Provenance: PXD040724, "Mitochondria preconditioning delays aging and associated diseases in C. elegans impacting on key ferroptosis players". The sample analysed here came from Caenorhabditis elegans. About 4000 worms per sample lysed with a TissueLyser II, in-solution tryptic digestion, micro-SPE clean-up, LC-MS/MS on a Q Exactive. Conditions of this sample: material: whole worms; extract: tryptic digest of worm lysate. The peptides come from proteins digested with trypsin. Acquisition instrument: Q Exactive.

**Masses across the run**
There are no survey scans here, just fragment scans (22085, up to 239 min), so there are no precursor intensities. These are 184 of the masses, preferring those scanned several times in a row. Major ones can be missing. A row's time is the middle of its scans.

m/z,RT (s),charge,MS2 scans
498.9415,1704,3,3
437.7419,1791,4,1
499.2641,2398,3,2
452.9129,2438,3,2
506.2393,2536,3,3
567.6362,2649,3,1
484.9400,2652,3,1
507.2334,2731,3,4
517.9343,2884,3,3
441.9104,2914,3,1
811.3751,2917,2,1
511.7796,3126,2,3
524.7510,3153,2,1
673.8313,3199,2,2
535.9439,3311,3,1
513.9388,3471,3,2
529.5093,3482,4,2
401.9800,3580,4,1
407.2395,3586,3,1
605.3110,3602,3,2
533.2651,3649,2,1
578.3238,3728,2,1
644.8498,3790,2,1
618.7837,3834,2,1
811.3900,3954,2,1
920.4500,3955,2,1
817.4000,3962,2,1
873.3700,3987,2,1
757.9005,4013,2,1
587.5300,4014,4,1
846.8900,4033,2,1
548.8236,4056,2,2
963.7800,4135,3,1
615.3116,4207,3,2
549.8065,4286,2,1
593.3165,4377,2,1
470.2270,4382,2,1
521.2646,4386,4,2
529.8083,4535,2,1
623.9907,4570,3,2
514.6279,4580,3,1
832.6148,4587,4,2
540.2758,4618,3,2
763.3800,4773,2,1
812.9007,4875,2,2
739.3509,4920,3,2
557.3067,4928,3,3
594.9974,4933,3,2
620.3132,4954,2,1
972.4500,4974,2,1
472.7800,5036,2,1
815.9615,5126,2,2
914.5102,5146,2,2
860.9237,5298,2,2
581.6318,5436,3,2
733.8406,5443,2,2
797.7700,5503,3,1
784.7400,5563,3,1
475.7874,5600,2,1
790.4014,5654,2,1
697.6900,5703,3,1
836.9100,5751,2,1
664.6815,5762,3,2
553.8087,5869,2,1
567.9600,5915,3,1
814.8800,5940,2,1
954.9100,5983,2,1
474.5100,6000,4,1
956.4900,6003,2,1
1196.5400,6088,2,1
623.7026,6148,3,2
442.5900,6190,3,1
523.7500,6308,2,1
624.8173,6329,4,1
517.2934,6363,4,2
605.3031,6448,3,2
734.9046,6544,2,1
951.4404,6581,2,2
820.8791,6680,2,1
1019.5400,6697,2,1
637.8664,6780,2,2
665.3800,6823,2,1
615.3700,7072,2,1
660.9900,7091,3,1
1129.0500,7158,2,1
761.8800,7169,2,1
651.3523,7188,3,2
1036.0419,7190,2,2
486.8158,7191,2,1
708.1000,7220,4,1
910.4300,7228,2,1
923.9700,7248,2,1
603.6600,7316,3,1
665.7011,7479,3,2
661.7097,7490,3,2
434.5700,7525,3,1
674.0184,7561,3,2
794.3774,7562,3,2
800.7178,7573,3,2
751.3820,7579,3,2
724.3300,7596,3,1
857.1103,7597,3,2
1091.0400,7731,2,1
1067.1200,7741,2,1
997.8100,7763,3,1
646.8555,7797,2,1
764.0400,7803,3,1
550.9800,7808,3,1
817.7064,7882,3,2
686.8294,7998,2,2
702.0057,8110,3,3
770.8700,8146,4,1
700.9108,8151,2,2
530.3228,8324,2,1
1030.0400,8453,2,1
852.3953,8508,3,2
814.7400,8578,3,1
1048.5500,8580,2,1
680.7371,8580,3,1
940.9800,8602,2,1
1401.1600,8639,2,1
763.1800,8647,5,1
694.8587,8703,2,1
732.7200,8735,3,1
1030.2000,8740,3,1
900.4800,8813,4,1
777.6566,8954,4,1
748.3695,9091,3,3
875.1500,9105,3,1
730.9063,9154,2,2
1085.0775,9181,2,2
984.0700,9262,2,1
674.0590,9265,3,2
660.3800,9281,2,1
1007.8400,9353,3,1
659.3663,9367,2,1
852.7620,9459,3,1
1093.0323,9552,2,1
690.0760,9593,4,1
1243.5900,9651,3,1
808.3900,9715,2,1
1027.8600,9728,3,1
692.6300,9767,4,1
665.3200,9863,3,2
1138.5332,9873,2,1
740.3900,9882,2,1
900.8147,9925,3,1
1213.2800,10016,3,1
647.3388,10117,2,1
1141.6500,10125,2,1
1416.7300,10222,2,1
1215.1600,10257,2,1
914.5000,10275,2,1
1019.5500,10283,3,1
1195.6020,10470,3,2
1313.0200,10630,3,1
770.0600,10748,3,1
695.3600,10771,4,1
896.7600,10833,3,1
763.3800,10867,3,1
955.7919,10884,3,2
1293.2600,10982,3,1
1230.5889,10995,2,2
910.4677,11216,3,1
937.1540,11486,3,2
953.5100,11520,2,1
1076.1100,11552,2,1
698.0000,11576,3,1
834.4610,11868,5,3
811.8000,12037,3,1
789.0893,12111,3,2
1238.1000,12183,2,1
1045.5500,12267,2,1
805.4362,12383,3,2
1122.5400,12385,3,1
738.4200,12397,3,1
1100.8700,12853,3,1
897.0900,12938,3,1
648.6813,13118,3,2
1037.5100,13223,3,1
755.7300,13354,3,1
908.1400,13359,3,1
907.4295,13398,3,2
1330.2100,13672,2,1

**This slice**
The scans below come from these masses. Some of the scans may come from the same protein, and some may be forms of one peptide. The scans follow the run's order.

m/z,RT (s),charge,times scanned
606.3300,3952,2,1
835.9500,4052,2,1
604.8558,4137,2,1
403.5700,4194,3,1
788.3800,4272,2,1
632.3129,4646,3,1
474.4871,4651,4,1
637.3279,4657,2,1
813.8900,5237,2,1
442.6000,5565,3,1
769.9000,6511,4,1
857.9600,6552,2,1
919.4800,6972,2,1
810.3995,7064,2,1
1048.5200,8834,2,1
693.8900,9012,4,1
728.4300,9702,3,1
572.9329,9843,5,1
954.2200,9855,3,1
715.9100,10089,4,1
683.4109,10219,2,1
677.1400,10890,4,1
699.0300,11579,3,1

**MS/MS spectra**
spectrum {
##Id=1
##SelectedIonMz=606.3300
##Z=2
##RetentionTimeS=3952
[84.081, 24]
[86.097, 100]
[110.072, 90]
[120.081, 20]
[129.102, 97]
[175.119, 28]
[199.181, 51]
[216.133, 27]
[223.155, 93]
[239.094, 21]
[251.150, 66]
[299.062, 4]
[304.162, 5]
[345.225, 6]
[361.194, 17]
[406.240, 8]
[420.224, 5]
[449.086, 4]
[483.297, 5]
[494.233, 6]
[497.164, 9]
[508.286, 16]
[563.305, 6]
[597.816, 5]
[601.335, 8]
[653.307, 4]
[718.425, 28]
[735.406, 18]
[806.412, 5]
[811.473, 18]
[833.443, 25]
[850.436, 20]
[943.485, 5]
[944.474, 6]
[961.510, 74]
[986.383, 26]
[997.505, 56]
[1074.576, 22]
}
Sequence: HIQDSPFVLR
Reliability: 99%
From: Calponin-homology (CH) domain-containing protein (fln-1, U4PBJ9)
What each peak is:
175.119	y1
718.425	y6
833.443	y7
961.510	y8
1074.576	y9
251.150	b2
494.233	b4
943.485	y8-H2O
944.474	y8-NH3
361.194	b3-H2O
223.155	a2
597.816	p-NH3^2+
86.097	imm. L/I
110.072	imm. H
120.081	imm. F
Likely also present: SKFDNLYGIR, 2+, precursor 606.82. Ions: b2 216.133, y3 345.225, y4 508.286, y7 850.436, y8 997.505

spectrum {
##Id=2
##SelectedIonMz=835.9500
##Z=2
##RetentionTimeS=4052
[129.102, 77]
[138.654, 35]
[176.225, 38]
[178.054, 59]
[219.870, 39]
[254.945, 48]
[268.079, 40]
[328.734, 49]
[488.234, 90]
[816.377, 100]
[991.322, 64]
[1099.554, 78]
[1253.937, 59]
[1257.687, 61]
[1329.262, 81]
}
Sequence: KTTAAVALVDVNPEDK
Reliability: 60%
From: Large ribosomal subunit protein eL8 (rpl-7A, Q966C6), if the peptide is right
What each peak is:
488.234	y4
816.377	y7
1099.554	y10
129.102	y1-H2O

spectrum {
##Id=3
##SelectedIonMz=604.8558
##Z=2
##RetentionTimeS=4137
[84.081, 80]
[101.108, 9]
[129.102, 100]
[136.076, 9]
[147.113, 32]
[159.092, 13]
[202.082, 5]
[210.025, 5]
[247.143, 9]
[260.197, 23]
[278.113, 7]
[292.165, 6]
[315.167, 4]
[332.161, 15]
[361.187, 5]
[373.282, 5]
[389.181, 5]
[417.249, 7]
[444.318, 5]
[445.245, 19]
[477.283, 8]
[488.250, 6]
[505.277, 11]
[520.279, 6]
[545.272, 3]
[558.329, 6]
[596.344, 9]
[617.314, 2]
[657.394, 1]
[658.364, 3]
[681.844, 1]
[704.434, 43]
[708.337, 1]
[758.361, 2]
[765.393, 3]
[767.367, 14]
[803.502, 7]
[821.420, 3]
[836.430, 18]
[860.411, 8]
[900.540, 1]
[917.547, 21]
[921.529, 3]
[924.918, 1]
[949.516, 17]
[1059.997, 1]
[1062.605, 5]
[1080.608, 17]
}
Sequence: KYNVPYAIIK
Reliability: 99%
From: Large ribosomal subunit protein eL8 (rpl-7A, Q966C6)
What each peak is:
147.113	y1
260.197	y2
373.282	y3
444.318	y4
704.434	y6
803.502	y7
917.547	y8
1080.608	y9
292.165	b2
505.277	b4
765.393	b6
836.430	b7
949.516	b8
1062.605	b9
129.102	y1-H2O
389.181	b3-NH3
488.250	b4-NH3
101.108	a1
477.283	a4
596.344	p-NH3^2+
278.113	int. YN
332.161	int. PYA
445.245	int. PYAI
558.329	int. PYAII
84.081	imm. K-NH3
136.076	imm. Y

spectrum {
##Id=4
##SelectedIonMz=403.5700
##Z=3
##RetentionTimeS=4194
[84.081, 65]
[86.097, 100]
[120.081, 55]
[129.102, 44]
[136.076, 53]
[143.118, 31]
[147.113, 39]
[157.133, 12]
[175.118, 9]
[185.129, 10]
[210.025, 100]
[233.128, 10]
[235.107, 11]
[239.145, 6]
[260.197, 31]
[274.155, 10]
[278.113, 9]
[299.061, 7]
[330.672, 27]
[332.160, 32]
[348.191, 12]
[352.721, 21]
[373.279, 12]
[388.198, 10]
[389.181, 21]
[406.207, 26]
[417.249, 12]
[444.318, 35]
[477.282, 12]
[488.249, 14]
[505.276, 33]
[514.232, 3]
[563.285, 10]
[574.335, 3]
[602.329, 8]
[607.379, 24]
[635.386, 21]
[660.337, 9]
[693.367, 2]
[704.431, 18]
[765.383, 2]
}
The same neutral mass as scan 3, at another charge. Recurring here: scan 3's b4, b6, y1, y2, y3, y4 and y6.
Sequence: KYNVPYAIIK
Reliability: 90%
From: Large ribosomal subunit protein eL8 (rpl-7A, Q966C6)
What each peak is:
147.113	y1
260.197	y2
373.279	y3
444.318	y4
607.379	y5
704.431	y6
352.721	y6^2+
406.207	b3
505.276	b4
602.329	b5
765.383	b6
129.102	y1-H2O
274.155	b2-H2O
388.198	b3-H2O
389.181	b3-NH3
488.249	b4-NH3
477.282	a4
574.335	a5
157.133	int. AI-CO
185.129	int. AI
235.107	int. YA
278.113	int. YN
332.160	int. PYA
348.191	int. YAI
84.081	imm. K-NH3
86.097	imm. L/I
136.076	imm. Y

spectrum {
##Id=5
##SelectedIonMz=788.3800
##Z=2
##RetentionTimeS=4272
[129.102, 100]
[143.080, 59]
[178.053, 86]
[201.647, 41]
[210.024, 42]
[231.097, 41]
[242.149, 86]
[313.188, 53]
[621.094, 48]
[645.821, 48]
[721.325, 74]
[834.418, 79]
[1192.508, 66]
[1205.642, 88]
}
Sequence: AAVAADNEIC[+57.0215]SEIGR
Reliability: 90%
From: Gamma-glutamyltranspeptidase 1 (C53D5.5, Q9N5V4)
What each peak is:
721.325	y6
834.418	y7
1192.508	y10
143.080	b2
242.149	b3
313.188	b4

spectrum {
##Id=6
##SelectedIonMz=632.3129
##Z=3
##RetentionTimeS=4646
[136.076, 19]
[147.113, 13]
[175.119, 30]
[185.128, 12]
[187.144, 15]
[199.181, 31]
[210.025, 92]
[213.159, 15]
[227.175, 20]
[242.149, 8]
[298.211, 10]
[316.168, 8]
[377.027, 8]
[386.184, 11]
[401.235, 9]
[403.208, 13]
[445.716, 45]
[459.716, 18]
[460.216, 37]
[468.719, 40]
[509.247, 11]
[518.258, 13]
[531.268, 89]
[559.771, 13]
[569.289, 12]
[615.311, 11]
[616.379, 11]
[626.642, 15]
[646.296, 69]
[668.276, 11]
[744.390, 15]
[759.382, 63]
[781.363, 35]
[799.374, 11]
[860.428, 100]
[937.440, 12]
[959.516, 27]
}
Sequence: ETGNHFIHVTLDGAPMR
Reliability: 99%
From: Calponin-homology (CH) domain-containing protein (fln-1, U4PBJ9)
What each peak is:
175.119	y1
403.208	y3
531.268	y5
646.296	y6
759.382	y7
860.428	y8
799.374	b7
468.719	b8^2+
518.258	b9^2+
386.184	y3-NH3
668.276	b6-H2O
781.363	b7-H2O
459.716	b8-H2O^2+
509.247	b9-H2O^2+
559.771	b10-H2O^2+
626.642	p-NH3^3+

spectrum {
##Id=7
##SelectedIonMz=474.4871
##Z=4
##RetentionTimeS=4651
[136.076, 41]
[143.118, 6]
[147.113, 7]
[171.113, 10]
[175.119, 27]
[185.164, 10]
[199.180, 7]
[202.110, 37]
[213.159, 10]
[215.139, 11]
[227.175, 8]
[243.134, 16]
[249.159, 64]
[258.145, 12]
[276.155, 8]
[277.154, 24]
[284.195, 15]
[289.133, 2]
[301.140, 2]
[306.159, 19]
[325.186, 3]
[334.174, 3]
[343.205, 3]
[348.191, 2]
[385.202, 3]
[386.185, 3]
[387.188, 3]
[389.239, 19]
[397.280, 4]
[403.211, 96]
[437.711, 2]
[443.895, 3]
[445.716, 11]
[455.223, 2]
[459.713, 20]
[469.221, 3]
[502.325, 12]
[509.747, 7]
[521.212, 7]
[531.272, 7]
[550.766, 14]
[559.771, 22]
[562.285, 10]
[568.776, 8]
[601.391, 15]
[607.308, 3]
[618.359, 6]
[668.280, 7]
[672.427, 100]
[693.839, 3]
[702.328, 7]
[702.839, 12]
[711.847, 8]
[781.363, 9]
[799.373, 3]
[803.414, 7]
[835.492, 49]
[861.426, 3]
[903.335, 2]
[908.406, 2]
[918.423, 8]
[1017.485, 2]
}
The same neutral mass as scan 6, in a different charge state and at about the same time. The peaks in common include scan 6's b7, y1, y3 and y5.
Sequence: ETGNHFIHVTLDGAPMR
Reliability: 90%
From: Calponin-homology (CH) domain-containing protein (fln-1, U4PBJ9)
What each peak is:
175.119	y1
306.159	y2
403.211	y3
202.110	y3^2+
531.272	y5
799.373	b7
568.776	b10^2+
289.133	y2-NH3
385.202	y3-H2O
386.185	y3-NH3
521.212	b5-H2O
668.280	b6-H2O
781.363	b7-H2O
918.423	b8-H2O
459.713	b8-H2O^2+
1017.485	b9-H2O
559.771	b10-H2O^2+
387.188	int. TLDG
Likely also present: IYAVIIEK, 2+, precursor 474.79. Ions: y1 147.113, y2 276.155, b2 277.154, b3 348.191, y3 389.239, y4 502.325, y5 601.391, y6 672.427, y7 835.492

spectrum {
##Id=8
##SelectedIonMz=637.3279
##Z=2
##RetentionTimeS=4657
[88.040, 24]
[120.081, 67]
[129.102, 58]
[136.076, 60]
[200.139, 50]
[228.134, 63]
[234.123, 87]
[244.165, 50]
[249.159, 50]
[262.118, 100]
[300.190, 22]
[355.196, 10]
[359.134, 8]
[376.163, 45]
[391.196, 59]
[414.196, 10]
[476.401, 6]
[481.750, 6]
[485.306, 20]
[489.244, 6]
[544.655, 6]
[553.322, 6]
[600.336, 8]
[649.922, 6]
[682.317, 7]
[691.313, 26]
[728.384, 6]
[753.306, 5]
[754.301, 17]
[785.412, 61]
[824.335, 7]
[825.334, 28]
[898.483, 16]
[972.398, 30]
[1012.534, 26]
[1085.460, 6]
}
Sequence: NFNIGQDIQPK
Reliability: 99%
From: Large ribosomal subunit protein eL8 (rpl-7A, Q966C6)
What each peak is:
244.165	y2
485.306	y4
600.336	y5
728.384	y6
785.412	y7
898.483	y8
1012.534	y9
262.118	b2
376.163	b3
489.244	b4
129.102	y1-H2O
355.196	y3-NH3
359.134	b3-NH3
234.123	a2
200.139	int. NI-CO
228.134	int. NI
414.196	int. IGQD
88.040	imm. D
120.081	imm. F

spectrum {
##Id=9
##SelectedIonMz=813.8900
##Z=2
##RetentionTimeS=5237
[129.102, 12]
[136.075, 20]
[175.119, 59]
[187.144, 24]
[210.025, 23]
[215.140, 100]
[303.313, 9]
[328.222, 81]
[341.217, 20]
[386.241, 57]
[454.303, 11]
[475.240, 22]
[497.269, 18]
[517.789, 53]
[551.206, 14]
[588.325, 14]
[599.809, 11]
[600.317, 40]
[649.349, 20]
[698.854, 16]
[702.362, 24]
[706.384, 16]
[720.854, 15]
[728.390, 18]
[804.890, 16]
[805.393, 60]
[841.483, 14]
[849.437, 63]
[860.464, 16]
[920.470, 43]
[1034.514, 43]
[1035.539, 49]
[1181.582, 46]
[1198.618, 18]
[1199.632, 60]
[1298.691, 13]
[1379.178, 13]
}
Sequence: GETGTFNAFNIYHR
Reliability: 99%
From: Calponin-homology (CH) domain-containing protein (fln-1, U4PBJ9)
What each peak is:
175.119	y1
475.240	y3
588.325	y4
702.362	y5
849.437	y6
920.470	y7
1034.514	y8
1181.582	y9
720.854	y12^2+
136.075	imm. Y

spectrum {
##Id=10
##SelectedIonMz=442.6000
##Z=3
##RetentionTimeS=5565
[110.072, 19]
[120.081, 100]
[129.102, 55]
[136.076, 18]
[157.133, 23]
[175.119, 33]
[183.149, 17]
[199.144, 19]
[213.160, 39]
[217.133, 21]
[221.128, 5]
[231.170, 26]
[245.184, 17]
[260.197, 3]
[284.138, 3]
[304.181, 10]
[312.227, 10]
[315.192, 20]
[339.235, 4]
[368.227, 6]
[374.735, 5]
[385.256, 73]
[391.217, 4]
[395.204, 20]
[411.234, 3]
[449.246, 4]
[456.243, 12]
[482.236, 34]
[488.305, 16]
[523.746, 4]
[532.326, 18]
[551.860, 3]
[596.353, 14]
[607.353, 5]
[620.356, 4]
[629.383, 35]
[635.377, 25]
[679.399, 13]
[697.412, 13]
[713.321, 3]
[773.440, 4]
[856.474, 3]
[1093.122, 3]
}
Sequence: KLPLTGSPFPLR
Reliability: 90%
From: Calponin-homology (CH) domain-containing protein (fln-1, U4PBJ9)
What each peak is:
175.119	y1
385.256	y3
532.326	y4
629.383	y5
315.192	y5^2+
773.440	y7
339.235	b3
697.412	b7
368.227	y3-NH3
856.474	y8-H2O
456.243	int. PLTGS
120.081	imm. F

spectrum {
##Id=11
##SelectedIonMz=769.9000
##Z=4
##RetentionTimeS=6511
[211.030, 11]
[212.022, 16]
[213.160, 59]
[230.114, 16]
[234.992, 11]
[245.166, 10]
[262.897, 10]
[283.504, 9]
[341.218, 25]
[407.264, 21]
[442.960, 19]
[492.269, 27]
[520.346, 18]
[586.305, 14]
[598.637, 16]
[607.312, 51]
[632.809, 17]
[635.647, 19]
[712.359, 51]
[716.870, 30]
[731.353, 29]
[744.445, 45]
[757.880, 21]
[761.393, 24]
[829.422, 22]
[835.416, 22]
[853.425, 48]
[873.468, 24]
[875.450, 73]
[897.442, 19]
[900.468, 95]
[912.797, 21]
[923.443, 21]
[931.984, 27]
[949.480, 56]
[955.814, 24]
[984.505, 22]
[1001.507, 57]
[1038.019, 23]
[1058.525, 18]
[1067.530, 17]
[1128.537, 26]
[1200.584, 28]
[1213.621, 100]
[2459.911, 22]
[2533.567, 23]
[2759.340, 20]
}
Sequence: VIQTIQKDVEQHGIC[+57.0215]LPDQESHLFLK isolated at M+1
Reliability: 90%
From: Calponin-homology (CH) domain-containing protein (fln-1, U4PBJ9)
What each peak is:
407.264	y3
520.346	y4
744.445	y6
873.468	y7
1213.621	y10
607.312	y10^2+
897.442	y15^2+
598.637	y15^3+
213.160	b2
341.218	b3
875.450	b15^2+
931.984	b16^2+
1038.019	b18^2+
984.505	y8-NH3
492.269	y8-H2O^2+

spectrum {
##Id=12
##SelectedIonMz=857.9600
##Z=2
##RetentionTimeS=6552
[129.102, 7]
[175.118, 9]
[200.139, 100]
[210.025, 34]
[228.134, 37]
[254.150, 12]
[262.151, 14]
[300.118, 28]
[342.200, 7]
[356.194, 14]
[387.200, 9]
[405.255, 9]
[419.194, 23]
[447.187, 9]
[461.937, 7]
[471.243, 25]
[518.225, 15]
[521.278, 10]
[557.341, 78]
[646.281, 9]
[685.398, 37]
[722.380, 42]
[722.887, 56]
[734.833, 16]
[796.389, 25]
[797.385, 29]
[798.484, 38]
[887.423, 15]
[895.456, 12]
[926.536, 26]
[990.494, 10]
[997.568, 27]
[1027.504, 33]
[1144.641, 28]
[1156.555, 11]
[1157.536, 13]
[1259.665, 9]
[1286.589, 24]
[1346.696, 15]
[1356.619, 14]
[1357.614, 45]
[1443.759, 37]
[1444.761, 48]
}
Sequence: ATVPSDFAQLQPVVSR
Reliability: 99%
From: Calponin-homology (CH) domain-containing protein (fln-1, U4PBJ9)
What each peak is:
175.118	y1
262.151	y2
557.341	y5
685.398	y6
798.484	y7
926.536	y8
997.568	y9
1144.641	y10
1259.665	y11
1346.696	y12
1443.759	y13
722.380	y13^2+
254.150	b3-H2O
300.118	int. PSD
447.187	int. PSDF
518.225	int. PSDFA
646.281	int. PSDFAQ
722.887	y13^2+ 13C
1444.761	y13 13C

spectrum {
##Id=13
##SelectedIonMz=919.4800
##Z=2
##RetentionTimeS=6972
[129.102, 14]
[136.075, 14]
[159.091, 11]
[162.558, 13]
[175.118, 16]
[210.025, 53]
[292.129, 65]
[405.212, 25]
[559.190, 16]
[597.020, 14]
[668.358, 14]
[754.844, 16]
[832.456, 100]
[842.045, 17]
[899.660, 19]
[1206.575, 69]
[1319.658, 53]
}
Sequence: YQILLC[+57.0215]DVPSTTVTAR isolated at M+1
Reliability: 90%
From: Cullin-5 (cul-5, Q23639)
What each peak is:
175.118	y1
832.456	y8
1206.575	y11
1319.658	y12
292.129	b2
405.212	b3
136.075	imm. Y

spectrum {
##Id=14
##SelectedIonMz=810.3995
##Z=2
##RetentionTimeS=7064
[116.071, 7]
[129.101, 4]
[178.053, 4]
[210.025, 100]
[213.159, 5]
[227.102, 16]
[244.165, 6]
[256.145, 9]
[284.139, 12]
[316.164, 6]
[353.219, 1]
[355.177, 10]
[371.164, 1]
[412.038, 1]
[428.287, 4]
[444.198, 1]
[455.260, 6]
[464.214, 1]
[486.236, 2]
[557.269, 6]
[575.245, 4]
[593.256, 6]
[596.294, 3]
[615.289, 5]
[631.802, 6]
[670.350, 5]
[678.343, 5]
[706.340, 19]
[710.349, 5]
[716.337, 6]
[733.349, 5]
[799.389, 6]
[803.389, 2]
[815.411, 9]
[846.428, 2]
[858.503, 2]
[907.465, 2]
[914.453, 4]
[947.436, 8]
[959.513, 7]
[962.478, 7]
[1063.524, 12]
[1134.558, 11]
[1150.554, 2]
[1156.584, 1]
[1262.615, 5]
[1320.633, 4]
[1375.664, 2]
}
Sequence: YGDKEIPGSPFAIEP
Reliability: 99%
From: Calponin-homology (CH) domain-containing protein (fln-1, U4PBJ9)
What each peak is:
116.071	y1
914.453	y9
1156.584	y11
464.214	b4
593.256	b5
706.340	b6
803.389	b7
947.436	b9
596.294	b11^2+
1262.615	b12
631.802	b12^2+
1375.664	b13
227.102	y2-H2O
799.389	y8-H2O
575.245	b5-H2O
678.343	a6
316.164	int. PFA
486.236	int. PGSPF
557.269	int. PGSPFA

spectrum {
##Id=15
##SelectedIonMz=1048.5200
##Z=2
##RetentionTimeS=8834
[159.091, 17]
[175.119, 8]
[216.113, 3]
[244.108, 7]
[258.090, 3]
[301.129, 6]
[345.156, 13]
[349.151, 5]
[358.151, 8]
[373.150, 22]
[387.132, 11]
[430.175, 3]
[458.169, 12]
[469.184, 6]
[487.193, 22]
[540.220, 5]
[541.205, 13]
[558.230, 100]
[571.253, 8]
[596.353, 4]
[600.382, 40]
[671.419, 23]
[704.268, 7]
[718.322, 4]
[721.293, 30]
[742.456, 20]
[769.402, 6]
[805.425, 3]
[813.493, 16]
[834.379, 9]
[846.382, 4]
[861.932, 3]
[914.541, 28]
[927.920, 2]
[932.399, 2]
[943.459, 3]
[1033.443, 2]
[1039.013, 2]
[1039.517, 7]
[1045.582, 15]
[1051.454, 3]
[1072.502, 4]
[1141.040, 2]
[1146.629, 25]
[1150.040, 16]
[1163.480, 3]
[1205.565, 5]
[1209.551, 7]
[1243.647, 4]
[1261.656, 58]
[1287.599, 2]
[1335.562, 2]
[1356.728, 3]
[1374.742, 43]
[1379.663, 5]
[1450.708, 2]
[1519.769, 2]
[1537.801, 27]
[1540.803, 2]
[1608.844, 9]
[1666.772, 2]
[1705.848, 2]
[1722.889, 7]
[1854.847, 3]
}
Sequence: unidentified

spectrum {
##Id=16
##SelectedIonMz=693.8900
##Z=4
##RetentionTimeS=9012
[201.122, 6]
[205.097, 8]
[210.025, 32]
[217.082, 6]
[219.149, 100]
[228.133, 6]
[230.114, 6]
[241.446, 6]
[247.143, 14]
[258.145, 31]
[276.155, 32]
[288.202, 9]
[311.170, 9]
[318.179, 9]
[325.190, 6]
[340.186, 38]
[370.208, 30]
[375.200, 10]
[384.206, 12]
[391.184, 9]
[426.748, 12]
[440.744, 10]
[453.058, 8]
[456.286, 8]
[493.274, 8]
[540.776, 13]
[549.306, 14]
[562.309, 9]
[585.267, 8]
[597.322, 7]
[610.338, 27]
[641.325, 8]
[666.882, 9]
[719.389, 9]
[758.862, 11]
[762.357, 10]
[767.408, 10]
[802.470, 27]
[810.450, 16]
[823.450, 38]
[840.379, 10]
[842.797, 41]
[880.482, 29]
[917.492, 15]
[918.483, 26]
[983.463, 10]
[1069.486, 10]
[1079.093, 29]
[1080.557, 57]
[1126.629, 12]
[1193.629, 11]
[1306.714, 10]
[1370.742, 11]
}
Sequence: FVPSGKPNVSIPIEIIYDGLKIDEK isolated at M+1
Reliability: 85%
Competing matches: FVPSGKPN[+0.9840]VSIPIEIIYDGLKIDEK, 5%
From: Calponin-homology (CH) domain-containing protein (fln-1, U4PBJ9)
What each peak is (first sequence):
276.155	y2
391.184	y3
802.470	y7
917.492	y8
1080.557	y9
540.776	y9^2+
1193.629	y10
597.322	y10^2+
1306.714	y11
823.450	y14^2+
549.306	y14^3+
719.389	y19^3+
247.143	b2
1126.629	b11
258.145	y2-H2O
219.149	a2
201.122	int. SI
311.170	int. PNV
340.186	int. PIE
370.208	int. PSGK

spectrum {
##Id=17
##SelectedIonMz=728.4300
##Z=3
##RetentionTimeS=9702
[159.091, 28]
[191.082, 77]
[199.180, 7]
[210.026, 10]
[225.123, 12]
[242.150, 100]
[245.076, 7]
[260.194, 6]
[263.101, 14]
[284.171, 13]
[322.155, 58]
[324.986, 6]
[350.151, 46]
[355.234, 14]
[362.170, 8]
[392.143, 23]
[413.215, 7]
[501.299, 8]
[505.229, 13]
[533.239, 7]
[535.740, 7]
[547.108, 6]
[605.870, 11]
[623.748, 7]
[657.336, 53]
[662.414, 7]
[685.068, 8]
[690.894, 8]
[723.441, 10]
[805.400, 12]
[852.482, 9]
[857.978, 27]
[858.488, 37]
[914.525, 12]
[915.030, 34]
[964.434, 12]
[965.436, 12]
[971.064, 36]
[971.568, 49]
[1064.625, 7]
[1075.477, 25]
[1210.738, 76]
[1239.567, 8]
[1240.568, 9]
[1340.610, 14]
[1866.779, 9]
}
Sequence: LQLLFDEIPVKEAVVEVIK isolated at M+1
Reliability: 90%
From: Calponin-homology (CH) domain-containing protein (fln-1, U4PBJ9)
What each peak is:
260.194	y2
1210.738	y11
605.870	y11^2+
662.414	y12^2+
857.978	y15^2+
914.525	y16^2+
971.064	y17^2+
242.150	b2
355.234	b3
225.123	b2-NH3
392.143	int. FDE
505.229	int. LFDE
915.030	y16^2+ 13C
971.568	y17^2+ 13C

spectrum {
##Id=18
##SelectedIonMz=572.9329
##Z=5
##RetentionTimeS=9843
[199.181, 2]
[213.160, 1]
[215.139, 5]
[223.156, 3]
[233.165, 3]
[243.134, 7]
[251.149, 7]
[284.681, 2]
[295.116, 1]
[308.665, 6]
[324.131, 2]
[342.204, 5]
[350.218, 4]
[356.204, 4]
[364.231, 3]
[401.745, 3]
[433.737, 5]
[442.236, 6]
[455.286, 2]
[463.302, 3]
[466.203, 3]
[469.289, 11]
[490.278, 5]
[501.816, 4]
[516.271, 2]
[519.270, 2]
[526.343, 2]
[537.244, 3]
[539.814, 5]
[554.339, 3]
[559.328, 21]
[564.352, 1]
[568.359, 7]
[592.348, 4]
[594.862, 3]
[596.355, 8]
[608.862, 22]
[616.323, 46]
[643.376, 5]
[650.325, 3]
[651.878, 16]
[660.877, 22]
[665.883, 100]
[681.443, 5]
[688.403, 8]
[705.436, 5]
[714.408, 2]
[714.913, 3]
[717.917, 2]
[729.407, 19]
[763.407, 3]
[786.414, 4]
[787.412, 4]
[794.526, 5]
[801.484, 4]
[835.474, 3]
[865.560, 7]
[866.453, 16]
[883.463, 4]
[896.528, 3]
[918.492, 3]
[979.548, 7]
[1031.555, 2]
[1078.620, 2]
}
Sequence: RAQLVLIAHDVNPLEIVLHLPALC[+57.0215]R
Reliability: 99%
From: Large ribosomal subunit protein eL8 (rpl-7A, Q966C6)
What each peak is:
519.270	y4
616.323	y5
308.665	y5^2+
729.407	y6
433.737	y7^2+
979.548	y8
490.278	y8^2+
1078.620	y9
539.814	y9^2+
596.355	y10^2+
660.877	y11^2+
356.204	b3
469.289	b4
568.359	b5
284.681	b5^2+
681.443	b6
794.526	b7
865.560	b8
501.816	b9^2+
559.328	b10^2+
608.862	b11^2+
665.883	b12^2+
714.408	b13^2+
835.474	b15^2+
651.878	y11-H2O^2+
213.160	int. LV
215.139	int. LE-CO
223.156	int. LH-CO
243.134	int. LE
251.149	int. LH
324.131	int. AHD
342.204	int. EIV
350.218	int. VLH
364.231	int. LHL
455.286	int. LEIV
463.302	int. IVLH
466.203	int. HDVN
714.913	b13^2+ 13C

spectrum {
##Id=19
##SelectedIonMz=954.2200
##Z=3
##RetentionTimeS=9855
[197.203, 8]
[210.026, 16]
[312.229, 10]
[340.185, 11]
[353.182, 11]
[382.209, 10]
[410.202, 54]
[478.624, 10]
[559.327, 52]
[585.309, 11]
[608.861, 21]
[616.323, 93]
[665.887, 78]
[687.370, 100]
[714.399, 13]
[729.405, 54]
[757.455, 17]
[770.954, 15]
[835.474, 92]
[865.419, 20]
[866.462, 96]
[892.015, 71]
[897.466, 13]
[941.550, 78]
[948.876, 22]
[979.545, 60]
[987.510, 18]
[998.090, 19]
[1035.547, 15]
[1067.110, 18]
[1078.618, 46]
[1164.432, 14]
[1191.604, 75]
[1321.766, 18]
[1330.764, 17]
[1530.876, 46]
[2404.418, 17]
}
Same neutral mass as scan 18, at another charge and at about the same time. Shared peaks include scan 18's b11^2+, b12^2+, b13^2+, b15^2+, y5, y6, y8 and y9.
Sequence: RAQLVLIAHDVNPLEIVLHLPALC[+57.0215]R
Reliability: 90%
From: Large ribosomal subunit protein eL8 (rpl-7A, Q966C6)
What each peak is:
616.323	y5
729.405	y6
866.462	y7
979.545	y8
1078.618	y9
1530.876	y13
559.327	b10^2+
608.861	b11^2+
1330.764	b12
665.887	b12^2+
714.399	b13^2+
770.954	b14^2+
835.474	b15^2+
892.015	b16^2+
941.550	b17^2+
998.090	b18^2+
340.185	int. PLE

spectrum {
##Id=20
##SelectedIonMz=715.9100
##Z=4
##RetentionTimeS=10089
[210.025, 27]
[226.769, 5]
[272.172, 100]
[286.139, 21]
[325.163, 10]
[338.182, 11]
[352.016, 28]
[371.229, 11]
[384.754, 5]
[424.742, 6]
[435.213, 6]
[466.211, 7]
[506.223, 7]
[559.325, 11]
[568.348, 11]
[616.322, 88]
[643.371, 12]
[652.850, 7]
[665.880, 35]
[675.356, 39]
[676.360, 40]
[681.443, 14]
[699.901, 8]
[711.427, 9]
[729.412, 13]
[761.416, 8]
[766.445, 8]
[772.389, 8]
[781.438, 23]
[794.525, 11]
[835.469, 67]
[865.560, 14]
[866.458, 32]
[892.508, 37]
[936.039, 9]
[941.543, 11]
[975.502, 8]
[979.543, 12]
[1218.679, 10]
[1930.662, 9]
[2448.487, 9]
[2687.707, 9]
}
The same neutral mass as scan 18, at another charge, but 4 min later. The peaks in common include that scan's b7, b8, b10^2+, b12^2+, b15^2+, y5, y6 and y8.
Sequence: RAQLVLIAHDVNPLEIVLHLPALC[+57.0215]R
Reliability: 90%
From: Large ribosomal subunit protein eL8 (rpl-7A, Q966C6)
What each peak is:
616.322	y5
729.412	y6
866.458	y7
979.543	y8
568.348	b5
681.443	b6
794.525	b7
865.560	b8
559.325	b10^2+
665.880	b12^2+
835.469	b15^2+
941.543	b17^2+
711.427	b19^3+

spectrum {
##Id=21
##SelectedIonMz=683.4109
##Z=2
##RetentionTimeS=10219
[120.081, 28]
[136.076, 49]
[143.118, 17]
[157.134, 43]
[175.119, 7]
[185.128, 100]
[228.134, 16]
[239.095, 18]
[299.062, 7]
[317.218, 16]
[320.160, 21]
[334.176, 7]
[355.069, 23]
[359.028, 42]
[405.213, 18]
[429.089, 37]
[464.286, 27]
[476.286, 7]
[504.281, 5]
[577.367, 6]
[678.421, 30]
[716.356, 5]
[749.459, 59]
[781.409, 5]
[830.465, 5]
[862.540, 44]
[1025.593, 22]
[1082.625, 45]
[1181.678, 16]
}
Sequence: LAVGYIATIFGLK
Reliability: 99%
From: Long chain fatty acid elongase 5 (elo-5, Q20300)
What each peak is:
317.218	y3
464.286	y4
577.367	y5
678.421	y6
749.459	y7
862.540	y8
1025.593	y9
1082.625	y10
1181.678	y11
185.128	b2
504.281	b5
157.134	a2
476.286	a5
228.134	int. AVG
320.160	int. VGY
334.176	int. GYI
405.213	int. GYIA
120.081	imm. F
136.076	imm. Y

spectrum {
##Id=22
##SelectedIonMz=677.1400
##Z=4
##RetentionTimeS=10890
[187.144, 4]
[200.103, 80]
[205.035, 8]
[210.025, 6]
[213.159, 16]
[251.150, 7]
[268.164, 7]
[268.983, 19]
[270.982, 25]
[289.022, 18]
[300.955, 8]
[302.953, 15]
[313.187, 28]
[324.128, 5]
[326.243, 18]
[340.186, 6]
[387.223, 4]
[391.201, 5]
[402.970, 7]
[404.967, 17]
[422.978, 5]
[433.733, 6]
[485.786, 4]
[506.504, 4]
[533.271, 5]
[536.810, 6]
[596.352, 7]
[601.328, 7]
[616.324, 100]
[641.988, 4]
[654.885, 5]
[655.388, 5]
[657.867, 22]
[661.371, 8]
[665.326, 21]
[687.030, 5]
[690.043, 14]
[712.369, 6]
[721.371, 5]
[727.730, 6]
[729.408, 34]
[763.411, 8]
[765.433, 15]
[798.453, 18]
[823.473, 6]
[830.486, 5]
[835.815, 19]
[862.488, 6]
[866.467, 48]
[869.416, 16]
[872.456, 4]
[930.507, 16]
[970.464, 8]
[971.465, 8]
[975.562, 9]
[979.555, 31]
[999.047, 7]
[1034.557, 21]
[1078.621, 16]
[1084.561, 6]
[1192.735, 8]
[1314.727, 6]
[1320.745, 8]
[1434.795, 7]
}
Against scan 20, the neutral mass is about 155.08 Da lighter. The peaks in common include that scan's y5, y6, y7 and y8.
Sequence: AQLVLIAHDVN[+0.9840]PLEIVLHLPALC[+57.0215]R
Reliability: 90%
From: Large ribosomal subunit protein eL8 (rpl-7A, Q966C6)
What each peak is:
616.324	y5
729.408	y6
866.467	y7
433.733	y7^2+
979.555	y8
1078.621	y9
596.352	y10^2+
1320.745	y11
930.507	y16^2+
999.047	y17^2+
1034.557	y18^2+
690.043	y18^3+
727.730	y19^3+
765.433	y20^3+
798.453	y21^3+
200.103	b2
313.187	b3
213.159	int. LV
251.150	int. LH
324.128	int. AHD
326.243	int. LVL
340.186	int. PLE

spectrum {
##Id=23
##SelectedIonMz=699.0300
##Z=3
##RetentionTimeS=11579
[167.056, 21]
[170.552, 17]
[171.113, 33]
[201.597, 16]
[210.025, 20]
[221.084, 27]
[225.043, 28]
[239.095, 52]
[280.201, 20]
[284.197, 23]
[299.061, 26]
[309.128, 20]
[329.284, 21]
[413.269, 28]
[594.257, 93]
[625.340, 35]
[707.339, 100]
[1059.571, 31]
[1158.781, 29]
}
Sequence: AVIALVESFEDTILAEC[+57.0215]SK
Reliability: 90%
From: Cullin-5 (cul-5, Q23639)
What each peak is:
594.257	y5
707.339	y6
171.113	b2
284.197	b3
1059.571	b10

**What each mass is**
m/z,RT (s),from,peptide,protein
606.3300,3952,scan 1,HIQDSPFVLR,fln-1
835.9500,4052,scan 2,KTTAAVALVDVNPEDK (uncertain),"rpl-7A, if the peptide is right"
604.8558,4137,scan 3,KYNVPYAIIK,rpl-7A
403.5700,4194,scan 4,KYNVPYAIIK,rpl-7A
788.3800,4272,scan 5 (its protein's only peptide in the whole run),AAVAADNEIC[+57.0215]SEIGR,C53D5.5 (rests on one peptide)
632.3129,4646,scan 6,ETGNHFIHVTLDGAPMR,fln-1
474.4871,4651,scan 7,ETGNHFIHVTLDGAPMR,fln-1
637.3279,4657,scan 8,NFNIGQDIQPK,rpl-7A
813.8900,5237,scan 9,GETGTFNAFNIYHR,fln-1
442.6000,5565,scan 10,KLPLTGSPFPLR,fln-1
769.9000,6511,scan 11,VIQTIQKDVEQHGIC[+57.0215]LPDQESHLFLK isolated at M+1,fln-1
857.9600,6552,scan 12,ATVPSDFAQLQPVVSR,fln-1
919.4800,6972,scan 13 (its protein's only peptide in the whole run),YQILLC[+57.0215]DVPSTTVTAR isolated at M+1,cul-5 (rests on one peptide)
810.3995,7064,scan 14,YGDKEIPGSPFAIEP,fln-1
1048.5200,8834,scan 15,unknown,-
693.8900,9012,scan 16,FVPSGKPNVSIPIEIIYDGLKIDEK isolated at M+1,fln-1
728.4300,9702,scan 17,LQLLFDEIPVKEAVVEVIK isolated at M+1,fln-1
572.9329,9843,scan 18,RAQLVLIAHDVNPLEIVLHLPALC[+57.0215]R,rpl-7A
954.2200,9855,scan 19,RAQLVLIAHDVNPLEIVLHLPALC[+57.0215]R,rpl-7A
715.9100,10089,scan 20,RAQLVLIAHDVNPLEIVLHLPALC[+57.0215]R,rpl-7A
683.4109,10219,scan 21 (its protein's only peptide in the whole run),LAVGYIATIFGLK,elo-5 (rests on one peptide)
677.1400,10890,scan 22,AQLVLIAHDVN[+0.9840]PLEIVLHLPALC[+57.0215]R,rpl-7A
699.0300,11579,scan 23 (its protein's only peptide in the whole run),AVIALVESFEDTILAEC[+57.0215]SK,cul-5 (rests on one peptide)

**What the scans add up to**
- Scans 1, 6, 7, 9, 10, 11, 12, 14, 16 and 17: 9 peptides of Calponin-homology (CH) domain-containing protein (fln-1, U4PBJ9). These scans cover residues 432-443, 624-633, 906-924, 1060-1075, 1087-1111, 1756-1781, 1867-1880, 2013-2029 and 2245-2259 of its 2259 residues.
- Scans 3, 4, 8, 18, 19, 20 and 22: 4 peptides of Large ribosomal subunit protein eL8 (rpl-7A, Q966C6). These scans cover residues 39-49 and 152-186 of its 265 residues. Scan 2 may belong here too.
- Scans 13 and 23: 2 peptides of Cullin-5 (cul-5, Q23639). These scans cover residues 248-266 and 628-643 of its 765 residues.